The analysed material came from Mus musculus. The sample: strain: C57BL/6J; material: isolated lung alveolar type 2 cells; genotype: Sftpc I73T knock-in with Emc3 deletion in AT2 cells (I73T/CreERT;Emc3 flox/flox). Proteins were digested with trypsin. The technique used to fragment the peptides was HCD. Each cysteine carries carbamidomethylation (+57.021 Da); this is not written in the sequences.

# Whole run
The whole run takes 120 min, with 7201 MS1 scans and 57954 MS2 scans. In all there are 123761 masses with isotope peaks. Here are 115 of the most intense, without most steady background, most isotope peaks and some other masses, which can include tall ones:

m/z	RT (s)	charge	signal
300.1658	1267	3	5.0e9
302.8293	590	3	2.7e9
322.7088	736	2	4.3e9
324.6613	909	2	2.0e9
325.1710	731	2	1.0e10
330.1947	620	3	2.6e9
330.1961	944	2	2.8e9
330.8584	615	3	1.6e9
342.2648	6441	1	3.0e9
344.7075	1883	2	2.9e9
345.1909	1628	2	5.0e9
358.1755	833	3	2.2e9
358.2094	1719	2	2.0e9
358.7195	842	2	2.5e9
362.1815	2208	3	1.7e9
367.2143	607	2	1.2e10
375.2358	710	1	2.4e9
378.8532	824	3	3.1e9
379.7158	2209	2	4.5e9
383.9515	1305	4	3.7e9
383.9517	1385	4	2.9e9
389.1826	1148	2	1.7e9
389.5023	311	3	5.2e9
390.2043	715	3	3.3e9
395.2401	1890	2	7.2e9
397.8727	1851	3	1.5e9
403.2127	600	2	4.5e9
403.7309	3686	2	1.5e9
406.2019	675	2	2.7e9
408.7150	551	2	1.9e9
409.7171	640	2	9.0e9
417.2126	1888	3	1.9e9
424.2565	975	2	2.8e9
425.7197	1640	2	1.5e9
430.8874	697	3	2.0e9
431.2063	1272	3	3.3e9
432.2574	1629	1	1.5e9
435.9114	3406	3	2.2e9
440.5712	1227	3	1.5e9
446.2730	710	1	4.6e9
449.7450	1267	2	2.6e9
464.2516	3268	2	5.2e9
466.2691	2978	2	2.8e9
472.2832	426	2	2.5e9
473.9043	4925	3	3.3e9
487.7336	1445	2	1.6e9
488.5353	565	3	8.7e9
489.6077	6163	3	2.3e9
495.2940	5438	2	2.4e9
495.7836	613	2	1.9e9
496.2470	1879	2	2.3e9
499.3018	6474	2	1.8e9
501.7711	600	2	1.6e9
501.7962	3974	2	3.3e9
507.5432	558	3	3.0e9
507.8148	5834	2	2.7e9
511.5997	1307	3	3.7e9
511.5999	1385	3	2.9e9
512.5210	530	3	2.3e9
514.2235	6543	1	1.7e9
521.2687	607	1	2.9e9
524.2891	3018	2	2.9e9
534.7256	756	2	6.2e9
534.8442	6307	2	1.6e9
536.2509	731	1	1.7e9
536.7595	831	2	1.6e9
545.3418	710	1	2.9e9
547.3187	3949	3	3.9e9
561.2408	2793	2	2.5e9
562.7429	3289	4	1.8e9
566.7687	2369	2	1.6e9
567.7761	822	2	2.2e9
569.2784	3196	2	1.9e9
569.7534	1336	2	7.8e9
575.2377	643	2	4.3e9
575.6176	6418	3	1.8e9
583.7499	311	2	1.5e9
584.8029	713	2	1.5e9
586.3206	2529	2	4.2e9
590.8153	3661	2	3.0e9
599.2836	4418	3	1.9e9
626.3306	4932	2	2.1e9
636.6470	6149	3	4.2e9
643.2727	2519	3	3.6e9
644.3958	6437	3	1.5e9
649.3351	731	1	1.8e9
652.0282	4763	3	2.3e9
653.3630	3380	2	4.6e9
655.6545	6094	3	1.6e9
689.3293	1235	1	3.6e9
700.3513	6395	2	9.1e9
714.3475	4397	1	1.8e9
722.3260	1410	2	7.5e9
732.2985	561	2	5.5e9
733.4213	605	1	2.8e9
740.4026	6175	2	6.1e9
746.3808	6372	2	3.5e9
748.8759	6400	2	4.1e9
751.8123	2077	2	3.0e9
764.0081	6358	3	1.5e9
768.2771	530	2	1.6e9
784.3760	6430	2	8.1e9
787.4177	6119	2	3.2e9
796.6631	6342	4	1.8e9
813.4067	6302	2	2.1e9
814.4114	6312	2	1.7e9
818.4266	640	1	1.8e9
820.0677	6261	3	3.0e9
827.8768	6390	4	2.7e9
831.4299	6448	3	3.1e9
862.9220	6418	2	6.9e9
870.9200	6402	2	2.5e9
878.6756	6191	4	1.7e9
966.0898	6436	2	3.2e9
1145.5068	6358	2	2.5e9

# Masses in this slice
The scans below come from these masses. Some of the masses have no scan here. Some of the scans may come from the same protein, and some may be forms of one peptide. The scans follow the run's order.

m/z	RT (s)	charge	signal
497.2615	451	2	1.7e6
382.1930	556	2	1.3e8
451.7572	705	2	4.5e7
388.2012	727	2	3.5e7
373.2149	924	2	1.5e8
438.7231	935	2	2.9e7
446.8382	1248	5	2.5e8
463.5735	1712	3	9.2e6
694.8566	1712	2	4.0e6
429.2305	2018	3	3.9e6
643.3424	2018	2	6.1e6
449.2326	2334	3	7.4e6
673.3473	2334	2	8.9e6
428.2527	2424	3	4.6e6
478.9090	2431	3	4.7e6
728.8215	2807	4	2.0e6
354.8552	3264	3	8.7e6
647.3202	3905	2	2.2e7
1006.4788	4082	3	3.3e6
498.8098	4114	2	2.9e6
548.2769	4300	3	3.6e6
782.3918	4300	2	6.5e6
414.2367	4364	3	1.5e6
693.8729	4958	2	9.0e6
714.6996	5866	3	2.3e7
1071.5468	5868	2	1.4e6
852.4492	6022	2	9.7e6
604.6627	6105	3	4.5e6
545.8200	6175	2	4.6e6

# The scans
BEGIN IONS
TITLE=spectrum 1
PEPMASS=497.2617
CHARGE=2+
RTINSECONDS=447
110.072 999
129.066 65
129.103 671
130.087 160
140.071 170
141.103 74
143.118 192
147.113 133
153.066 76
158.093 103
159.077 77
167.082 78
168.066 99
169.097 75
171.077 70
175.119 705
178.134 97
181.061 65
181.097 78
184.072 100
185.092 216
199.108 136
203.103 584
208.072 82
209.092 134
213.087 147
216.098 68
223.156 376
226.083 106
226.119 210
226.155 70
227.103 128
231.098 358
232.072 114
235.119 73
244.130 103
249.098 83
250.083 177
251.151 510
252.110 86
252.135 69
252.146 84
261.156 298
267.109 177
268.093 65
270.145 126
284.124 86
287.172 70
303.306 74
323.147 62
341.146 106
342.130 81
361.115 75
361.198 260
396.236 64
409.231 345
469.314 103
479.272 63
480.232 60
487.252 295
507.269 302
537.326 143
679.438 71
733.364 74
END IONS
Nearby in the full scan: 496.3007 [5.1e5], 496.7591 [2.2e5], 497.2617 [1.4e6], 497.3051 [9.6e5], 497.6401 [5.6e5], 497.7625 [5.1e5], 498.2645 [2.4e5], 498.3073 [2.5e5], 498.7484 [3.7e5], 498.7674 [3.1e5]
Assigned peaks: y1 147.113, y2 261.156, y4 487.252, y4^2 244.130, b2 251.151, b4 507.269, b6 733.364, y1-18 129.103, y1-17 130.087, b3-18 361.198, a2 223.156, a4 479.272, internal-PEN 341.146, imm. H 110.072
Assignment: HLQQPENK 98%
From: Gasdermin-D (Gsdmd, Q9D8T2)

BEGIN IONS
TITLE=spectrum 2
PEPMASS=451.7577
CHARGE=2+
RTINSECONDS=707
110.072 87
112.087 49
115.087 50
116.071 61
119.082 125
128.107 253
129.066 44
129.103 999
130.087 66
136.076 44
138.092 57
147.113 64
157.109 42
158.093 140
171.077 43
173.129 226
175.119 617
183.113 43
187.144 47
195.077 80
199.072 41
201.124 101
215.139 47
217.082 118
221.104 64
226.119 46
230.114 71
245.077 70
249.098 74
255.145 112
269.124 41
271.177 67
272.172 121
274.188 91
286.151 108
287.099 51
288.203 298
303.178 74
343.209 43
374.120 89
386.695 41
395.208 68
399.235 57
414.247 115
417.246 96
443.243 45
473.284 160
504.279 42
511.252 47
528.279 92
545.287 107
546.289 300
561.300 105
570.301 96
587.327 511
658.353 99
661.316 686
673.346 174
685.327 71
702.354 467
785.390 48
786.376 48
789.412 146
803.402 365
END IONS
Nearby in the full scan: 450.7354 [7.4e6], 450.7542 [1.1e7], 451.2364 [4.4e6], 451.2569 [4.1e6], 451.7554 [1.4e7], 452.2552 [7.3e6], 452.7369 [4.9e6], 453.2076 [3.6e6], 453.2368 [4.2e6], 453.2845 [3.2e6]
Assigned peaks: y1 175.119, y2 288.203, y4 504.279, b2 286.151, b3 399.235, b4 528.279, y1-18 157.109, y1-17 158.093, y2-17 271.177, b2-17 269.124, b4-17 511.252, prec-17^2 443.243, imm. R-17 112.087
Assignment: RELESIR 30%; else RELESLR 30%; else REISELR 10%; else another sequence or form 30%
From: Kinesin-like protein KIF16B (Kif16b, B1AVY7) (or a close relative), if the peptide is right

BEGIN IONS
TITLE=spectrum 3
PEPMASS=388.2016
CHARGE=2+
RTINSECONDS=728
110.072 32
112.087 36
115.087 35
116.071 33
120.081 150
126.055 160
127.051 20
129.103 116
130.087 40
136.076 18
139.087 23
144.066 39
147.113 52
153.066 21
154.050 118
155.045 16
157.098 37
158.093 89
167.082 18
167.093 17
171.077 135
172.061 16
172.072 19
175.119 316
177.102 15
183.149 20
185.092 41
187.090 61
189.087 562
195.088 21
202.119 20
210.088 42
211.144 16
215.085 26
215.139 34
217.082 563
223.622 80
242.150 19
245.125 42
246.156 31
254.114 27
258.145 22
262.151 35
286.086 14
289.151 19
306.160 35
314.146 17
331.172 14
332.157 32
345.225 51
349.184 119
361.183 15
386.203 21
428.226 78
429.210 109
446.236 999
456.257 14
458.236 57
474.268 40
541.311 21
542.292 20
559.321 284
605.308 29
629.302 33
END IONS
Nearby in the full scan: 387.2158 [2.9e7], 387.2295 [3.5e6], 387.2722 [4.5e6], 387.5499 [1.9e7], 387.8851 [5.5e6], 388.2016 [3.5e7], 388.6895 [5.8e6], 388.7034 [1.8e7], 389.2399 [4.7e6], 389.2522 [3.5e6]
Assigned peaks: y1 175.119, y2 262.151, y3 349.184, y4 446.236, y4^2 223.622, y5 559.321, b2 217.082, y1-17 158.093, y2-17 245.125, y3-18 331.172, y3-17 332.157, y4-18 428.226, y4-17 429.210, y5-18 541.311, y5-17 542.292, a2 189.087, internal-PS-28 157.098, internal-PS-18 167.082, internal-LP-28 183.149, internal-PS 185.092, internal-LP 211.144, imm. R-17 112.087
Assignment: SELPSSR 95%
From: Echinoderm microtubule-associated protein-like 2 (Eml2, Q7TNG5)

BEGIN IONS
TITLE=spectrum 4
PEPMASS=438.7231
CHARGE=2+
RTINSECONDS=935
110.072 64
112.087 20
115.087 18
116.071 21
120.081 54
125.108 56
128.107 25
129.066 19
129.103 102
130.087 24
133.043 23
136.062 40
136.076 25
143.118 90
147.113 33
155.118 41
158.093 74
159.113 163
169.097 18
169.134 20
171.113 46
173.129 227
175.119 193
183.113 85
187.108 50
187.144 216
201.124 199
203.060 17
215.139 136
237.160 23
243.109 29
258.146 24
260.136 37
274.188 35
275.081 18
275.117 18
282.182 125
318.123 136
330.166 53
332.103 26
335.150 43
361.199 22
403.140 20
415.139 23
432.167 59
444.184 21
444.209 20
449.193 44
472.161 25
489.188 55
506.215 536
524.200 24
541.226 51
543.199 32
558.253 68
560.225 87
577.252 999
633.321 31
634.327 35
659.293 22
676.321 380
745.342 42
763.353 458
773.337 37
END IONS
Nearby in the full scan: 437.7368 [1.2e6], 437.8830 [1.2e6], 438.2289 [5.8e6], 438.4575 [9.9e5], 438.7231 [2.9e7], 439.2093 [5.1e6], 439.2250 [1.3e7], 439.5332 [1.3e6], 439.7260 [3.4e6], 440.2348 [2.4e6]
Assigned peaks: y1 175.119, y2 335.150, y3 449.193, y4 506.215, y5 577.252, y6 676.321, y7 763.353, b2 201.124, y1-17 158.093, y2-17 318.123, y3-17 432.167, y4-17 489.188, y5-17 560.225, y6-17 659.293, y7-18 745.342, b2-18 183.113, b3-18 282.182, a2 173.129, internal-AG 129.066, internal-VA-28 143.118, internal-SV-28 159.113, internal-SV-18 169.097, internal-VA 171.113, internal-SV 187.108, internal-AGN 243.109, internal-SVA 258.146, internal-NC 275.081, internal-GNC 332.103, internal-AGNC 403.140, imm. R-17 112.087, imm. C(cam) 133.043
Assignment: LSVAGNCR 99%
From: NADH-ubiquinone oxidoreductase 75 kDa subunit, mitochondrial (Ndufs1, Q91VD9)

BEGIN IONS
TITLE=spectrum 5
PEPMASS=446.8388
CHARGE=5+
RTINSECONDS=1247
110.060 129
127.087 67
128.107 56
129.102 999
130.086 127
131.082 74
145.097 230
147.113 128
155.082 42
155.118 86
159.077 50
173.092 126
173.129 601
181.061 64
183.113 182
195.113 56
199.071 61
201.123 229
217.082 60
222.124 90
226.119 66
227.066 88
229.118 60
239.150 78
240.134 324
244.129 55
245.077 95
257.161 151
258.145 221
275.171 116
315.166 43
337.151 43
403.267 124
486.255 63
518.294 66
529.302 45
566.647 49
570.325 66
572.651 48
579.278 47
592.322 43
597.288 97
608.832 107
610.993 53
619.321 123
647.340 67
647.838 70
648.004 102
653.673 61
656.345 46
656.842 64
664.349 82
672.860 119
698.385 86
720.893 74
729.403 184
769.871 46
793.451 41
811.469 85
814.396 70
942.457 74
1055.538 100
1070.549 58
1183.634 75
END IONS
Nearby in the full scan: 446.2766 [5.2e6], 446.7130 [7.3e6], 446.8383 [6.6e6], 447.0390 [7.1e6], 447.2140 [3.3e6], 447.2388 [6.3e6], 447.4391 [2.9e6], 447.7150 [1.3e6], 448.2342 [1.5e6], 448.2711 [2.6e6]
Assigned peaks: b2 258.145, b4 486.255, b2-18 240.134, b5-18 597.288
Assignment: KELDESVLGQTGPYRRPER 60%; else another sequence or form 40%
From: Mitochondrial import inner membrane translocase subunit TIM44 (Timm44, O35857), if the peptide is right

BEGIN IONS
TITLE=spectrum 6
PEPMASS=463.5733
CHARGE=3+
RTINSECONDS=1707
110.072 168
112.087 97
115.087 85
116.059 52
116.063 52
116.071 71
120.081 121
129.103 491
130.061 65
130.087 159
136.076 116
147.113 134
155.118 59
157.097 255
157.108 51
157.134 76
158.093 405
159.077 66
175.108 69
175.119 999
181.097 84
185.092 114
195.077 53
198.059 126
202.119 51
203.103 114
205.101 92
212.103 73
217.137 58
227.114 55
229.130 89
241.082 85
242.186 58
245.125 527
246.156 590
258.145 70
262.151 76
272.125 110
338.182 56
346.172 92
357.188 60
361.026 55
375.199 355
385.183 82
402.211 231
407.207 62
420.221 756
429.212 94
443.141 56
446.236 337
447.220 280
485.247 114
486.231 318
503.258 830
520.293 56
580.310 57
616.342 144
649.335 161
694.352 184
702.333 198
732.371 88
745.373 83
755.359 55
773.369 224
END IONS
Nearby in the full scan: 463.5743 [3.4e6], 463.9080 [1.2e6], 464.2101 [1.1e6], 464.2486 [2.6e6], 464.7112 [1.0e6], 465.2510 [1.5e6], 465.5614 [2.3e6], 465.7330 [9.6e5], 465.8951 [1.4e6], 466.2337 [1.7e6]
Assigned peaks: y1 175.119, y2 246.156, y3 375.199, y4 503.258, y5 616.342, b2 242.186, b6 702.333, b7 773.369, y1-18 157.108, y1-17 158.093, y2-17 229.130, y3-18 357.188, y4-18 485.247, y4-17 486.231, b7-18 755.359, a7 745.373, imm. R-17 112.087
Assignment: KLEESDALQEAR 99%
From: Mitochondrial import inner membrane translocase subunit TIM44 (Timm44, O35857)

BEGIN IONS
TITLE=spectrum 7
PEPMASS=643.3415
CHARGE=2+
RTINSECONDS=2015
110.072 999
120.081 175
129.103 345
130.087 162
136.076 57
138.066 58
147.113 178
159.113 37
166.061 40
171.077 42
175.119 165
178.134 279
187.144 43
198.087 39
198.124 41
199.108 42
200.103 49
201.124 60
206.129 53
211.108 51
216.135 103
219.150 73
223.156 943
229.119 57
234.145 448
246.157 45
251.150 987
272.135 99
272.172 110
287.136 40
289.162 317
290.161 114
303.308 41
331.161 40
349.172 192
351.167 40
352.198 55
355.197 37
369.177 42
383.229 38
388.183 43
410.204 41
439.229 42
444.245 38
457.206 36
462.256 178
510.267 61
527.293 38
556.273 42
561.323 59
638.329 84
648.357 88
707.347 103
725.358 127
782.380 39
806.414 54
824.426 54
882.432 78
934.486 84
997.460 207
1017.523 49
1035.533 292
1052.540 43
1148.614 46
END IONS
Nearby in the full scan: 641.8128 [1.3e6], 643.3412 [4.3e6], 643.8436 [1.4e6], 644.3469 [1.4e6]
Assigned peaks: y1 147.113, y2 234.145, y3 349.172, y4 462.256, y5 561.323, y6 648.357, y9 934.486, y10 1035.533, y11 1148.614, b2 251.150, b3 352.198, b4 439.229, b5 510.267, b6 638.329, b7 725.358, b8 824.426, b10 1052.540, y1-18 129.103, y1-17 130.087, y2-18 216.135, y3-18 331.161, y4-18 444.245, y10-18 1017.523, b7-18 707.347, b8-18 806.414, a2 223.156, internal-AQ 200.103, internal-LD-28 201.124, internal-LD 229.119, internal-SAQ 287.136, internal-TSAQ 388.183, imm. H 110.072
Assignment: HLTSAQSVLDSK 99%
From: 3-beta-hydroxysteroid-Delta(8),Delta(7)-isomerase (Ebp, P70245)

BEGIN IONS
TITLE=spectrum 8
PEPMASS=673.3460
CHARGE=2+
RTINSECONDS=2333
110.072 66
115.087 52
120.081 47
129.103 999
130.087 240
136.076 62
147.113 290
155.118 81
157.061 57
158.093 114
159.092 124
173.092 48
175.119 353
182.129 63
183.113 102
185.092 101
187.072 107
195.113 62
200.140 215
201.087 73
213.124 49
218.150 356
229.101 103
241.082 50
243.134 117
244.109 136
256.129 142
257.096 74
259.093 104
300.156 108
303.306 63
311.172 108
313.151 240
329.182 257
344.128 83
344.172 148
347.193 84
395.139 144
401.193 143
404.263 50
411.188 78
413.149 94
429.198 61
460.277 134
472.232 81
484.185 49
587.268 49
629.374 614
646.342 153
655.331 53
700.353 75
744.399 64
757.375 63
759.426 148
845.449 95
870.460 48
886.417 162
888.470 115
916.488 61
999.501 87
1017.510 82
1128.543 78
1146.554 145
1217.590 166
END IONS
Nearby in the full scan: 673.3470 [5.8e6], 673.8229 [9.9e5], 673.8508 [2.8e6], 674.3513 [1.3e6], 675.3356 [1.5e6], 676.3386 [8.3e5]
Assigned peaks: y1 147.113, y2 218.150, y3 347.193, y4 460.277, y6 646.342, y7 759.426, y8 888.470, y9 1017.510, y10 1146.554, y11 1217.590, b2 200.140, b3 329.182, b5 587.268, b6 700.353, b7 757.375, b8 886.417, b9 999.501, b10 1128.543, y1-18 129.103, y1-17 130.087, y8-18 870.460, b2-18 182.129, b2-17 183.113, b3-18 311.172, internal-ELG 300.156, internal-EELG 429.198
Assignment: KAEEELGELEAK 99%
From: Structural maintenance of chromosomes protein 3 (Smc3, Q9CW03)

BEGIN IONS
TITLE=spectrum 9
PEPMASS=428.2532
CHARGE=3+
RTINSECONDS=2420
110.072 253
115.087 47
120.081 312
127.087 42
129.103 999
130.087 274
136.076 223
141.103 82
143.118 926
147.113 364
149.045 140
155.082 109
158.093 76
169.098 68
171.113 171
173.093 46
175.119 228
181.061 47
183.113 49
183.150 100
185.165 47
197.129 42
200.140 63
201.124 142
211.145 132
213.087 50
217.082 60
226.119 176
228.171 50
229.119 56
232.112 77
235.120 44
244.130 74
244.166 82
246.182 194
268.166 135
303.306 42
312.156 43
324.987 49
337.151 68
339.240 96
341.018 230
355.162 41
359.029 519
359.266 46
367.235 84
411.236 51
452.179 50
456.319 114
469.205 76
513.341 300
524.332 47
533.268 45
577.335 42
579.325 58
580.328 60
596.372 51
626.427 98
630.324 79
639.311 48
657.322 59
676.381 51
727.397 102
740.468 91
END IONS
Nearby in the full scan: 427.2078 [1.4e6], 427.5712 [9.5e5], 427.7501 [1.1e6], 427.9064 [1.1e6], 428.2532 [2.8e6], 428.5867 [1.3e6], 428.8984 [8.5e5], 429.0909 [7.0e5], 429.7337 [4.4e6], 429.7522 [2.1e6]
Assigned peaks: y1 147.113, y2 246.182, y3 359.266, y4 456.319, y5 513.341, y6 626.427, y7 740.468, b2 171.113, b6 657.322, y1-18 129.103, y1-17 130.087, y2-18 228.171, b6-18 639.311, a2 143.118, internal-IGP 268.166, internal-GPLV 367.235
Assignment: AVEDKNIGPLVK 99%
From: NADH-ubiquinone oxidoreductase 75 kDa subunit, mitochondrial (Ndufs1, Q91VD9)

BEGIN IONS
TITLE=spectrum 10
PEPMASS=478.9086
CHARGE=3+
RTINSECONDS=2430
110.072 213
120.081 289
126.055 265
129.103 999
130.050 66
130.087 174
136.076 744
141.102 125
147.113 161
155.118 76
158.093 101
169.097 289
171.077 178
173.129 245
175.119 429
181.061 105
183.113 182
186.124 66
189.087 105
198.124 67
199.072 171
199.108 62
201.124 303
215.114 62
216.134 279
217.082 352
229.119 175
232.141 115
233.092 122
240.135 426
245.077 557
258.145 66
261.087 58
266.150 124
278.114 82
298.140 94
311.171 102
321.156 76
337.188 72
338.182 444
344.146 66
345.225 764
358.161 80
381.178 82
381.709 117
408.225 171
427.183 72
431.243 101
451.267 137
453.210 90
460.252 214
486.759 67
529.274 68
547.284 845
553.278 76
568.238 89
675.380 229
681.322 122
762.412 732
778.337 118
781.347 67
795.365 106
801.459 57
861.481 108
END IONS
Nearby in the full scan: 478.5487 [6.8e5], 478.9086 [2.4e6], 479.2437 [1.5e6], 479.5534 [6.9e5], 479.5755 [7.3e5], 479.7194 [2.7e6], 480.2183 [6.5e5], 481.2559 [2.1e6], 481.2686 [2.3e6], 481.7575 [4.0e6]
Assigned peaks: y1 175.119, y2 232.141, y3 345.225, y4 460.252, y5 547.284, y6 675.380, y7 762.412, y7^2 381.709, y8 861.481, y8^2 431.243, y10^2 553.278, b2 217.082, y1-17 158.093, y2-17 215.114, y5-18 529.274, y9-18^2 486.759, b2-18 199.072, b4-18 427.183, a2 189.087, internal-DEV 344.146, internal-LDE 358.161
Assignment: ESLDEVSKSDLGR 99%
From: Mitochondrial import inner membrane translocase subunit TIM44 (Timm44, O35857)
Another precursor seems to contribute: YNLDDYR [z=2] - b2 278.114, y2 338.182, y3 453.210, y4 568.238, y5 681.322, y6 795.365

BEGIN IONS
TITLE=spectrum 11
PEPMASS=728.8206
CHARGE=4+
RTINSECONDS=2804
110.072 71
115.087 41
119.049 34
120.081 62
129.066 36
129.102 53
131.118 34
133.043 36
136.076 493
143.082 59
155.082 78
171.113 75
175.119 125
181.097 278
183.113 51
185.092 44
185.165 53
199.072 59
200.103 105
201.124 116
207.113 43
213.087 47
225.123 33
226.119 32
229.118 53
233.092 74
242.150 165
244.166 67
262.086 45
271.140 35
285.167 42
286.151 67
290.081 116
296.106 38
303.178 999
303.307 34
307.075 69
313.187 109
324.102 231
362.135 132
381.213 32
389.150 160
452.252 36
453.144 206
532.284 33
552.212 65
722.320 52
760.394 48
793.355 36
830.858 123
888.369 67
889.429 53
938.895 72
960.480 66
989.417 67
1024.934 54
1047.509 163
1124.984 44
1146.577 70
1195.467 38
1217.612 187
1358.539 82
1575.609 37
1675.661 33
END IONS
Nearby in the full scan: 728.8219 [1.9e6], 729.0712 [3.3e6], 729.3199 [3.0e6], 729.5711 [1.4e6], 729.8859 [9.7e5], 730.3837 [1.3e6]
Assigned peaks: y1 175.119, y2 303.178, y13^2 830.858, y14^2 888.369, y15^2 938.895, y16^2 989.417, y17^2 1024.934, b2 324.102, b3 453.144, b4 552.212, b6 722.320, b7 793.355, y2-18 285.167, y2-17 286.151, a2 296.106, internal-AA-28 115.087, internal-GA 129.066, internal-AA 143.082, internal-LG 171.113, internal-GAA 200.103, internal-EV-28 201.124, internal-EV 229.118, internal-LGA 242.150, internal-CE-28 262.086, internal-GAAA 271.140, internal-CE 290.081, internal-LGAA 313.187, internal-CEV 389.150, imm. H 110.072, imm. C(cam) 133.043, imm. Y 136.076
Assignment: YCEVLGAAATTDYNNNHEGREEDQR 99%
From: Large proline-rich protein BAG6 (Bag6, Q9Z1R2)

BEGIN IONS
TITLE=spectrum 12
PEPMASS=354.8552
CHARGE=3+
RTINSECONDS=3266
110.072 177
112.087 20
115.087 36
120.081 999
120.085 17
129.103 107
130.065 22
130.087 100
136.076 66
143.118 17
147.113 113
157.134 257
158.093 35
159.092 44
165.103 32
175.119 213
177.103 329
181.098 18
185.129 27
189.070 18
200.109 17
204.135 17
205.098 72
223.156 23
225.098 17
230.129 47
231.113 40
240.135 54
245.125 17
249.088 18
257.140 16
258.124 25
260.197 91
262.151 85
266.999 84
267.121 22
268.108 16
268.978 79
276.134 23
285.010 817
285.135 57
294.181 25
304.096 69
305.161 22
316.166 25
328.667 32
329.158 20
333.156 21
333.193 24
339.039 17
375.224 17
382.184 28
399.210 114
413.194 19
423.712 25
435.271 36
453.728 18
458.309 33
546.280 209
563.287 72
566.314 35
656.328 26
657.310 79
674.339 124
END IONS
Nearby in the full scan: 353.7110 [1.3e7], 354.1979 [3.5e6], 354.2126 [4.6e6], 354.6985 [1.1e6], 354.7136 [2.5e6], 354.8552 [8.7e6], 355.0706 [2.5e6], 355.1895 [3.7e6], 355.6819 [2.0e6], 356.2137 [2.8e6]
Assigned peaks: y1 175.119, y2 262.151, y3 399.210, y3^2 200.109, y4 546.280, y5 674.339, b2 185.129, y1-17 158.093, y2-17 245.125, y3-17 382.184, y5-18 656.328, y5-17 657.310, y5-18^2 328.667, y5-17^2 329.158, a2 157.134, internal-GF-28 177.103, internal-GF 205.098, internal-HS 225.098, internal-FH-28 257.140, internal-FQ 276.134, internal-FH 285.135, internal-GFQ 333.156, internal-QFH 413.194, imm. H 110.072, imm. R-17 112.087, imm. F 120.081
Assignment: ALGFQFHSR 99%
From: Mitochondrial import inner membrane translocase subunit TIM44 (Timm44, O35857)

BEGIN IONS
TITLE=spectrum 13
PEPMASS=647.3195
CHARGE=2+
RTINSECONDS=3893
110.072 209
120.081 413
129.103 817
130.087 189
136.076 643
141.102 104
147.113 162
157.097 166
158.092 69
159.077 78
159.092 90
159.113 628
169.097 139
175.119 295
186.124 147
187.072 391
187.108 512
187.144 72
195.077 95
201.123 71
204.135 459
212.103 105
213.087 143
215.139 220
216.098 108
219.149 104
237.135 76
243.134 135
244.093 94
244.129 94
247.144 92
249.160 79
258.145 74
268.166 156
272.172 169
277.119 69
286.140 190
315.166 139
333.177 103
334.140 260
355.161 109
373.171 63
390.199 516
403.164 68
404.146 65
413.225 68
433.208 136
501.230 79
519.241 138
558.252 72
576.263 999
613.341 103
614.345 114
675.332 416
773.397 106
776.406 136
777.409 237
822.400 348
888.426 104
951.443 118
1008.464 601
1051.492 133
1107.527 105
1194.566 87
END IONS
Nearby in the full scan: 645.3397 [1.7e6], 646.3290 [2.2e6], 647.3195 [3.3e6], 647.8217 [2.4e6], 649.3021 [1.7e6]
Assigned peaks: y1 147.113, y2 204.135, y3 333.177, y4 390.199, y5 519.241, y6 576.263, y7 675.332, y8 822.400, y9 951.443, y10 1008.464, y11 1107.527, y12 1194.566, b2 187.108, y1-18 129.103, y1-17 130.087, y2-18 186.124, y3-18 315.166, y4-17 373.171, y5-18 501.230, y6-18 558.252, b2-18 169.097, b3-18 268.166, a2 159.113, internal-VG 157.097, internal-GE-28 159.077, internal-GE 187.072, internal-FV-28 219.149, internal-GEG 244.093, internal-SVG 244.129, internal-FV 247.144, internal-EF 277.119, internal-VGE 286.140, internal-GEF 334.140, internal-VGEF 433.208, imm. F 120.081
Assignment: VSVGEFVGEGEGK 99%
From: Double-stranded RNA-binding protein Staufen homolog 1 (Stau1, Q9Z108)

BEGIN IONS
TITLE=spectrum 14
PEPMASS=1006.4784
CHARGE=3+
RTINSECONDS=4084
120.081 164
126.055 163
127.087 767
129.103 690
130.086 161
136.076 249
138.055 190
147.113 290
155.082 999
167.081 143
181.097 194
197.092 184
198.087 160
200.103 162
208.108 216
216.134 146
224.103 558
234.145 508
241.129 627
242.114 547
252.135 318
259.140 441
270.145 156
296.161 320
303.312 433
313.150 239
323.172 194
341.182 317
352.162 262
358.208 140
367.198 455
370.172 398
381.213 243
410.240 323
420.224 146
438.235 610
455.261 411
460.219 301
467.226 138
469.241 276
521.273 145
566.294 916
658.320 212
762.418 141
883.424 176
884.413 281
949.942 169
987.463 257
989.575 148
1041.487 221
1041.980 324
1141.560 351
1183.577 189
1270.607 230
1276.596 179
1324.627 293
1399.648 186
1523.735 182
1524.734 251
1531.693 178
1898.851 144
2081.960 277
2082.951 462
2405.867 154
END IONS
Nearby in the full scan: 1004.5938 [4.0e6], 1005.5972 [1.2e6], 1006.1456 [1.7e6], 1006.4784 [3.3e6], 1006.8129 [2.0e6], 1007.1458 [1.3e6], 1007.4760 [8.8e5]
Assigned peaks: y1 147.113, y2 234.145, y3 381.213, y6 658.320, y8 884.413, y10 1141.560, y11 1270.607, y12 1399.648, y17 1898.851, y17^2 949.942, y19 2082.951, y19^2 1041.980, y25^2 1324.627, y28^3 987.463, b2 155.082, b3 242.114, b4 370.172, b5 467.226, y1-18 129.103, y1-17 130.086, y2-18 216.134, b3-18 224.103, b4-18 352.162, a2 127.087, internal-AQ 200.103, internal-PTA-18 252.135, internal-PTA 270.145, internal-PPT 296.161, internal-PSQ 313.150, internal-QPP 323.172, internal-PTAA 341.182, internal-PPTA 367.198, internal-PPTAA 438.235, internal-PTAAQ 469.241, internal-PPTAAQ 566.294, imm. F 120.081, imm. Y 136.076
Assignment: GPSQPPTAAQPSGPVN(+0.98)MEETRPEGGYFSK 70%; else GPSQPPTAAQPSGPVNMEETRPEGGYFSK isolated at M+1 15%; else another sequence or form 15%
From: PALM2-AKAP2 fusion protein (Pakap, O54931)

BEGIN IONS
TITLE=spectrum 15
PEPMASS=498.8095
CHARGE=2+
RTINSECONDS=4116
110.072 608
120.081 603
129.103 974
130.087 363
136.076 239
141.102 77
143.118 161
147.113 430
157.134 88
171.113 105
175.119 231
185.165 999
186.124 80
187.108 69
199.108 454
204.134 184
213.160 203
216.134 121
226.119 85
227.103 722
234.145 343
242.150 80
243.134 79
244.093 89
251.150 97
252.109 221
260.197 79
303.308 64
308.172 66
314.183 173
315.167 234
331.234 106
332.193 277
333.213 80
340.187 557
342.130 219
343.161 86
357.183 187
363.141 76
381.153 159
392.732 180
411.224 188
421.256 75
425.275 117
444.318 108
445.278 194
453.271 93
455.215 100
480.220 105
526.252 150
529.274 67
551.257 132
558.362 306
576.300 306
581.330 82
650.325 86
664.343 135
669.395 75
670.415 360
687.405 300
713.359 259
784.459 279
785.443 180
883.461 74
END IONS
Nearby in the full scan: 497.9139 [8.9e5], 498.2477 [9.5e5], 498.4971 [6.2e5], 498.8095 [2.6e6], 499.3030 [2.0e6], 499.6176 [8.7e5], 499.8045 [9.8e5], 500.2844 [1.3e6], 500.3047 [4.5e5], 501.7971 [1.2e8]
Assigned peaks: y1 147.113, y2 204.134, y3 332.193, y4 445.278, y5 558.362, y6 687.405, y7 784.459, y7^2 392.732, b2 213.160, y1-18 129.103, y1-17 130.087, y2-18 186.124, y2-17 187.108, y3-18 314.183, y3-17 315.167, y6-18 669.395, a2 185.165, internal-LPE 340.187, internal-LPEL 453.271, internal-PELIQ 581.330
Assignment: VLPELIQGK 99%
From: BPI fold-containing family A member 1 (Bpifa1, P97361)
Another precursor seems to contribute: IVDPEIALK [z=2] - y2 260.197, y3 331.234, y4 444.318, y6 670.415, y7 785.443

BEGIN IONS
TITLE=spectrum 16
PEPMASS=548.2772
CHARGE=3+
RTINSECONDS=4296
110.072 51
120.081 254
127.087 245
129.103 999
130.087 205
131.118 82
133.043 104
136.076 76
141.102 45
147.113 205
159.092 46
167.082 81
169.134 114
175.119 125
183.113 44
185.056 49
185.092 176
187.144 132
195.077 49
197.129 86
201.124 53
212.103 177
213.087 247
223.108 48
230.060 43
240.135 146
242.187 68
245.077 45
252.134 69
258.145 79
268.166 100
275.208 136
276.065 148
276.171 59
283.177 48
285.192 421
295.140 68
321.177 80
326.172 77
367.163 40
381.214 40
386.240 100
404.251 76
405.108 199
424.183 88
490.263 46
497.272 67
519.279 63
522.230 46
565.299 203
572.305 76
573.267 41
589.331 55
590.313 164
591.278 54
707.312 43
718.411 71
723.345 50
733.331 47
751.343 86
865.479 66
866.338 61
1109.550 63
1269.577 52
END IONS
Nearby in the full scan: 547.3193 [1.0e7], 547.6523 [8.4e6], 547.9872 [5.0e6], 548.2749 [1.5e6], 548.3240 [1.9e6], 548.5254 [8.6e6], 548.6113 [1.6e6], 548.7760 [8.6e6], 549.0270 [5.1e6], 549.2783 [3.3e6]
Assigned peaks: y1 147.113, y3 321.177, y5 565.299, y9^2 497.272, b4 522.230, b6 751.343, y1-18 129.103, y1-17 130.087, b6-18 733.331, b6-18^2 367.163, a2 223.108, a6 723.345, imm. F 120.081, imm. Y 136.076
Assignment: SYRDQTIVDPFSSK 90%
From: Structural maintenance of chromosomes protein 3 (Smc3, Q9CW03)

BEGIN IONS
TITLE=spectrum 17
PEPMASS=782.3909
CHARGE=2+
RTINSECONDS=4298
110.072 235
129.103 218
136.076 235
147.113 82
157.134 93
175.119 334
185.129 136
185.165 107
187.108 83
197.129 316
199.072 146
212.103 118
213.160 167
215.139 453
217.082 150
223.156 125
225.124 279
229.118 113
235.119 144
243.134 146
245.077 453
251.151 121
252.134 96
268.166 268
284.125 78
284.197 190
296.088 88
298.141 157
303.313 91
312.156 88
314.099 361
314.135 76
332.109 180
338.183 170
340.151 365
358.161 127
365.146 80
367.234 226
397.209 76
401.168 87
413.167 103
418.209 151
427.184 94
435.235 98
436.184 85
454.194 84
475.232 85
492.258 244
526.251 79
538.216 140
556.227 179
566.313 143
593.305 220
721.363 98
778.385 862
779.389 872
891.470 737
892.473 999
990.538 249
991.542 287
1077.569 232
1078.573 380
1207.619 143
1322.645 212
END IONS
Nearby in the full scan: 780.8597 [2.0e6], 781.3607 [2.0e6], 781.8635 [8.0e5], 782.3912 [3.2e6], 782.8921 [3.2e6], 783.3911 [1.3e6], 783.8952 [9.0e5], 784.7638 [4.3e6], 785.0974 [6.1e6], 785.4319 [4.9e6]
Assigned peaks: y1 175.119, y2 338.183, y3 435.235, y4 492.258, y5 593.305, y6 721.363, y7 778.385, y8 891.470, y9 990.538, y10 1077.569, b2 243.134, b3 358.161, y3-17 418.209, y4-17 475.232, b2-18 225.124, b3-18 340.151, b5-18 556.227, a2 215.139, internal-DES-18 314.099, internal-DES 332.109, imm. Y 136.076, y7 isotope 779.389, y9 isotope 991.542
Assignment: ELDESVLGQTGPYR 99%
From: Mitochondrial import inner membrane translocase subunit TIM44 (Timm44, O35857)

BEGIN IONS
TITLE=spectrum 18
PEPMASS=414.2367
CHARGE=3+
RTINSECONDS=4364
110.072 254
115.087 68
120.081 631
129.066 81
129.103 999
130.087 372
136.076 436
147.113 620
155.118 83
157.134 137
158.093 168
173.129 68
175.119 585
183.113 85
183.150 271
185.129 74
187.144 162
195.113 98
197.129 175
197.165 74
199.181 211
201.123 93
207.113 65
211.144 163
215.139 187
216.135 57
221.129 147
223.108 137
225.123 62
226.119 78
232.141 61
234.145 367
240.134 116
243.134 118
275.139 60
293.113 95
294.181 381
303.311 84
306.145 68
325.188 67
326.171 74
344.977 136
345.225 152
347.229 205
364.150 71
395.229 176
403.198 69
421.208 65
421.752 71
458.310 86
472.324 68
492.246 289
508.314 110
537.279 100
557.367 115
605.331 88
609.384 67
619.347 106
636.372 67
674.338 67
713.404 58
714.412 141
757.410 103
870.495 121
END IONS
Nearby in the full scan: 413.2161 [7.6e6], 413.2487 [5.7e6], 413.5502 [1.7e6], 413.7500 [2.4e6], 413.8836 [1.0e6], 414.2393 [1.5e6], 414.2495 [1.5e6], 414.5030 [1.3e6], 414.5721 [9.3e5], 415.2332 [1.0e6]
Assigned peaks: y1 147.113, y2 294.181, y3 395.229, y4 508.314, y5 636.372, b3 421.208, b4 492.246, b5 605.331, y1-18 129.103, y1-17 130.087, y5-17 619.347, b2-17 275.139, b3-18 403.198, internal-YEA 364.150, imm. F 120.081, imm. Y 136.076
Assignment: KYEAIQLTFK 99%
From: Structural maintenance of chromosomes protein 3 (Smc3, Q9CW03)

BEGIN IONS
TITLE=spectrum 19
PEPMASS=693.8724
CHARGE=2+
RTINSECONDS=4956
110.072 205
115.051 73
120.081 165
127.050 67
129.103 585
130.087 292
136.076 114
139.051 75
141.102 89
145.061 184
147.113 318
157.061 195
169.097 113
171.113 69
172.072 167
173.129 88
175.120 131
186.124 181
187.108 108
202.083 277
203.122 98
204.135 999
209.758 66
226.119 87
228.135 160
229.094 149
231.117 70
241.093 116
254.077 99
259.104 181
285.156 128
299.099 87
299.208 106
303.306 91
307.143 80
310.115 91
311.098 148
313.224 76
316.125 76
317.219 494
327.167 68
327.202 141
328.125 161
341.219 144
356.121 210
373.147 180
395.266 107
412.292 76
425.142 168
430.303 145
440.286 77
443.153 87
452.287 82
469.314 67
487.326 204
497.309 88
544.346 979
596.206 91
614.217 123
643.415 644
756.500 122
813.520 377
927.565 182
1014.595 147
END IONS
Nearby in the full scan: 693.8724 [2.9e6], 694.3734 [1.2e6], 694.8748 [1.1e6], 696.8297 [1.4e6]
Assigned peaks: y1 147.113, y2 204.135, y3 317.219, y4 430.303, y5 487.326, y6 544.346, y7 643.415, y8 756.500, y9 813.520, y10 927.565, y11 1014.595, b2 145.061, b3 202.083, b4 259.104, b5 373.147, y1-18 129.103, y1-17 130.087, y2-18 186.124, y2-17 187.108, y3-18 299.208, y4-18 412.292, b2-18 127.050, b4-18 241.093, b5-17 356.121, b6-17 443.153, b8-17 614.217, internal-GG 115.051, internal-GL 171.113, internal-GN 172.072, internal-GGL 228.135, internal-GGN 229.094, internal-NGL 285.156, internal-NSN 316.125, internal-GLVG 327.202, internal-GGLL 341.219
Assignment: SGGGNSNGLVGGLLGK 99%
From: BPI fold-containing family A member 1 (Bpifa1, P97361)

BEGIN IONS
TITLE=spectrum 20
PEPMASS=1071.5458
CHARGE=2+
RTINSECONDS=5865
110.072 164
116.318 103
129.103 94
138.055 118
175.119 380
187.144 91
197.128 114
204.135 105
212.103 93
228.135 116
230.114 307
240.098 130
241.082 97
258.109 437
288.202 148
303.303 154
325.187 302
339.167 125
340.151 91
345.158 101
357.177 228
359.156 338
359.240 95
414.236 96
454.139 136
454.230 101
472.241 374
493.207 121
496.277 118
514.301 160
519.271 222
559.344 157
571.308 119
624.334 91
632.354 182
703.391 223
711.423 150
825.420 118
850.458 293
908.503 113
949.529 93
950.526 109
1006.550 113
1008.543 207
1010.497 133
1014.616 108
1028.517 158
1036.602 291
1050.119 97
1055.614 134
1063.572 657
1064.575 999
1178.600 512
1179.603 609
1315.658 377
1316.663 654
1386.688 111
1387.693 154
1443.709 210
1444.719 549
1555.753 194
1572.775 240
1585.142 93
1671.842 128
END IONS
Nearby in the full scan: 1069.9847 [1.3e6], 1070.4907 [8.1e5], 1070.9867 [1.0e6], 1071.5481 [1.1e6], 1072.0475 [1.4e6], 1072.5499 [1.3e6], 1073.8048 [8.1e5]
Assigned peaks: y1 175.119, y2 288.202, y3 359.240, y4 519.271, y5 632.354, y6 703.391, y7 850.458, y8 949.529, y9 1006.550, y10 1063.572, y11 1178.600, y12 1315.658, y13 1386.688, y14 1443.709, b4 472.241, b5 571.308, b2-18 197.128, b3-18 325.187, b4-18 454.230, a2 187.144, internal-QEV-18 339.167, internal-ALC 345.158, internal-QEV 357.177, internal-TQE 359.156, imm. H 110.072, y8 isotope 950.526, y11 isotope 1179.603, y13 isotope 1387.693
Assignment: ITQEVQGAHDGGVFALCALR 99%
From: Echinoderm microtubule-associated protein-like 2 (Eml2, Q7TNG5)

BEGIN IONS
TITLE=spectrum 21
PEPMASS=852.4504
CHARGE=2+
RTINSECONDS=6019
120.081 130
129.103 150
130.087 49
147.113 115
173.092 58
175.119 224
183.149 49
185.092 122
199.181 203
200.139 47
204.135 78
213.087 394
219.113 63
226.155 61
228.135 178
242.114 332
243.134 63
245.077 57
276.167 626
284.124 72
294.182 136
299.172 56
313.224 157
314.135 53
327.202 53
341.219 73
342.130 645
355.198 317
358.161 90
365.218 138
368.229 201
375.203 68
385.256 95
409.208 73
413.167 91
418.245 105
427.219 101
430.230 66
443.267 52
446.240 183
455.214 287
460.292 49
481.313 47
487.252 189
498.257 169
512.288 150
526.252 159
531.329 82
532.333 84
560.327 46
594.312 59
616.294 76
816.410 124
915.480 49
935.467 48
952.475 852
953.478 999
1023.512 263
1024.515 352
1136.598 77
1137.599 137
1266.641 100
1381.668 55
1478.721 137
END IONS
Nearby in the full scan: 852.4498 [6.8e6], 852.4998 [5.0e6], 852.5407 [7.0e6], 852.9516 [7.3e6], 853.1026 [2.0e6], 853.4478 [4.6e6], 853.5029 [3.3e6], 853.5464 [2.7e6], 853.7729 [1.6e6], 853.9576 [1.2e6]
Assigned peaks: y1 175.119, y2 276.167, y8 952.475, y9 1023.512, y10 1136.598, y4-17 487.252, a2 199.181, internal-PDE 342.130, internal-DEL 358.161, internal-IPDE 455.214, internal-PDELA 526.252, y8 isotope 953.478
Assignment: LIPDELAPTYSLDTR 80%; else another sequence or form 20%
From: Echinoderm microtubule-associated protein-like 2 (Eml2, Q7TNG5), if the peptide is right

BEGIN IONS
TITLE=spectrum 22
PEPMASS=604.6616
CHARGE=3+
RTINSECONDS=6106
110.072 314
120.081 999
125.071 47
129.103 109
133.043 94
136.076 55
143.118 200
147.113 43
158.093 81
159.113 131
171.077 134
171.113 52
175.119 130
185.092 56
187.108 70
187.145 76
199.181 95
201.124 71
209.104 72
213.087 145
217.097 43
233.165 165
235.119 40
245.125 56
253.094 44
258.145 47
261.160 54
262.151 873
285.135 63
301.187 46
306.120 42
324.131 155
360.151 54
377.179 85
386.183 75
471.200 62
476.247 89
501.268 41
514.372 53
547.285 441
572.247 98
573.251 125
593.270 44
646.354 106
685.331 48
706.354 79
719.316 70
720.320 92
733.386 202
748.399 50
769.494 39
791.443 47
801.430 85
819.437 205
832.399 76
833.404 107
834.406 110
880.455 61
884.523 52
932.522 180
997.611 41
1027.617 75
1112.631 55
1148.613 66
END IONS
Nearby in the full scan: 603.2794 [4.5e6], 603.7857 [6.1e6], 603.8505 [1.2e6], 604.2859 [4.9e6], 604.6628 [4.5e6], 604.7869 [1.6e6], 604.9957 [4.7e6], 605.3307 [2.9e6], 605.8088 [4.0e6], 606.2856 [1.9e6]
Assigned peaks: y1 175.119, y2 262.151, y3 377.179, y4 476.247, y5 547.285, y6 646.354, y7 733.386, y8 880.455, b7 748.399, b8 819.437, b9 932.522, y1-17 158.093, y2-17 245.125, y3-17 360.151, b8-18 801.430, b11-18 1148.613, a2 199.181, a8 791.443, internal-LG-28 143.118, internal-SV-28 159.113, internal-LG 171.113, internal-SV 187.108, internal-LF-28 233.165, internal-PH 235.119, internal-SVA 258.145, internal-LF 261.160, imm. H 110.072, imm. F 120.081
Assignment: LLGPHETALFSVAVDSR 99%
From: Guanine nucleotide-exchange factor SEC12 (Preb, Q9WUQ2)

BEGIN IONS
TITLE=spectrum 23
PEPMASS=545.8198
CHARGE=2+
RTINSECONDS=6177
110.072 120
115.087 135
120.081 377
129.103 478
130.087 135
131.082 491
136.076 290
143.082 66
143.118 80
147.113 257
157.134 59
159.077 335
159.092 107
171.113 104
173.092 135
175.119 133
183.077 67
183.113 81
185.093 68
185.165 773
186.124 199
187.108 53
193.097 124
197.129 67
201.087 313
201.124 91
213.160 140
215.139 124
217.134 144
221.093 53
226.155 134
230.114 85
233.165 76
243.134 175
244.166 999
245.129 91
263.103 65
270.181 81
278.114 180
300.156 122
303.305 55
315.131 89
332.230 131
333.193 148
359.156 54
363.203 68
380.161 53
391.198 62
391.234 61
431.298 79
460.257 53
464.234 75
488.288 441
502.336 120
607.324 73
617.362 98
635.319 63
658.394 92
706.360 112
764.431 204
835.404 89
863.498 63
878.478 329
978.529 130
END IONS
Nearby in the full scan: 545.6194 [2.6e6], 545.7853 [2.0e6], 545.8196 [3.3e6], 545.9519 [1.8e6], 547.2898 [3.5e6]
Assigned peaks: y1 147.113, y2 244.166, y3 391.234, y4 488.288, y6 658.394, y8 878.478, b2 213.160, b3 270.181, y1-18 129.103, y1-17 130.087, y2-18 226.155, a2 185.165, internal-GYG 278.114, internal-IGYG 391.198, imm. F 120.081, imm. Y 136.076
Assignment: VIGYGLPFPK 99%
From: DnaJ homolog subfamily B member 4 (Dnajb4, Q9D832)

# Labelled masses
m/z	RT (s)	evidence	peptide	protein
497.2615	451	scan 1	HLQQPENK	Gsdmd
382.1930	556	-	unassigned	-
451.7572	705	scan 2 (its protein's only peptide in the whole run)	RELESIR (only a guess)	Kif16b (or a close relative), if the peptide is right (rests on one peptide)
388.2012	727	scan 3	SELPSSR	Eml2
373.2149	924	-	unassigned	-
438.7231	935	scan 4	LSVAGNCR	Ndufs1
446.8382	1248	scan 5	KELDESVLGQTGPYRRPER (uncertain)	Timm44, if the peptide is right
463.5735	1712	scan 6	KLEESDALQEAR	Timm44
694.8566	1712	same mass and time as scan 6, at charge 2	KLEESDALQEAR	Timm44
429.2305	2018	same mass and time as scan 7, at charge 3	HLTSAQSVLDSK	Ebp
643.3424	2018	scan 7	HLTSAQSVLDSK	Ebp
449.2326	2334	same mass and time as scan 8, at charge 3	KAEEELGELEAK	Smc3
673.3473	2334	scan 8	KAEEELGELEAK	Smc3
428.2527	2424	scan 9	AVEDKNIGPLVK	Ndufs1
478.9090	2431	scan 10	ESLDEVSKSDLGR	Timm44
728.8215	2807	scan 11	YCEVLGAAATTDYNNNHEGREEDQR	Bag6
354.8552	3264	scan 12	ALGFQFHSR	Timm44
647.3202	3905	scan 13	VSVGEFVGEGEGK	Stau1
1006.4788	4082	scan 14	GPSQPPTAAQPSGPVN(+0.98)MEETRPEGGYFSK (uncertain)	Pakap
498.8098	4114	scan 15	VLPELIQGK	Bpifa1
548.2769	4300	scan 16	SYRDQTIVDPFSSK	Smc3
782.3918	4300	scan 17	ELDESVLGQTGPYR	Timm44
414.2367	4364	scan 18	KYEAIQLTFK	Smc3
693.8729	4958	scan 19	SGGGNSNGLVGGLLGK	Bpifa1
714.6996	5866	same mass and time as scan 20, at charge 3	ITQEVQGAHDGGVFALCALR	Eml2
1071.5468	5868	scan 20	ITQEVQGAHDGGVFALCALR	Eml2
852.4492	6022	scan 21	LIPDELAPTYSLDTR (uncertain)	Eml2, if the peptide is right
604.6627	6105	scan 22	LLGPHETALFSVAVDSR	Preb
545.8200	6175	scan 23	VIGYGLPFPK	Dnajb4

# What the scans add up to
- Scans 3 and 20: 2 peptides of Echinoderm microtubule-associated protein-like 2 (Eml2, Q7TNG5). These scans cover residues 48-54 and 285-304 of its 649 residues. Scan 21 may belong here too.
- Scans 4 and 9: 2 peptides of NADH-ubiquinone oxidoreductase 75 kDa subunit, mitochondrial (Ndufs1, Q91VD9). These scans cover residues 69-76 and 159-170 of its 727 residues.
- Scans 6, 10, 12 and 17: 4 peptides of Mitochondrial import inner membrane translocase subunit TIM44 (Timm44, O35857). These scans cover residues 90-101, 131-143, 189-202 and 360-368 of its 452 residues. Scan 5 may belong here too.
- Scans 8, 16 and 18: 3 peptides of Structural maintenance of chromosomes protein 3 (Smc3, Q9CW03). These scans cover residues 13-26, 684-695 and 1025-1034 of its 1217 residues.
- Scans 15 and 19: 2 peptides of BPI fold-containing family A member 1 (Bpifa1, P97361). These scans cover residues 104-119 and 236-244 of its 278 residues.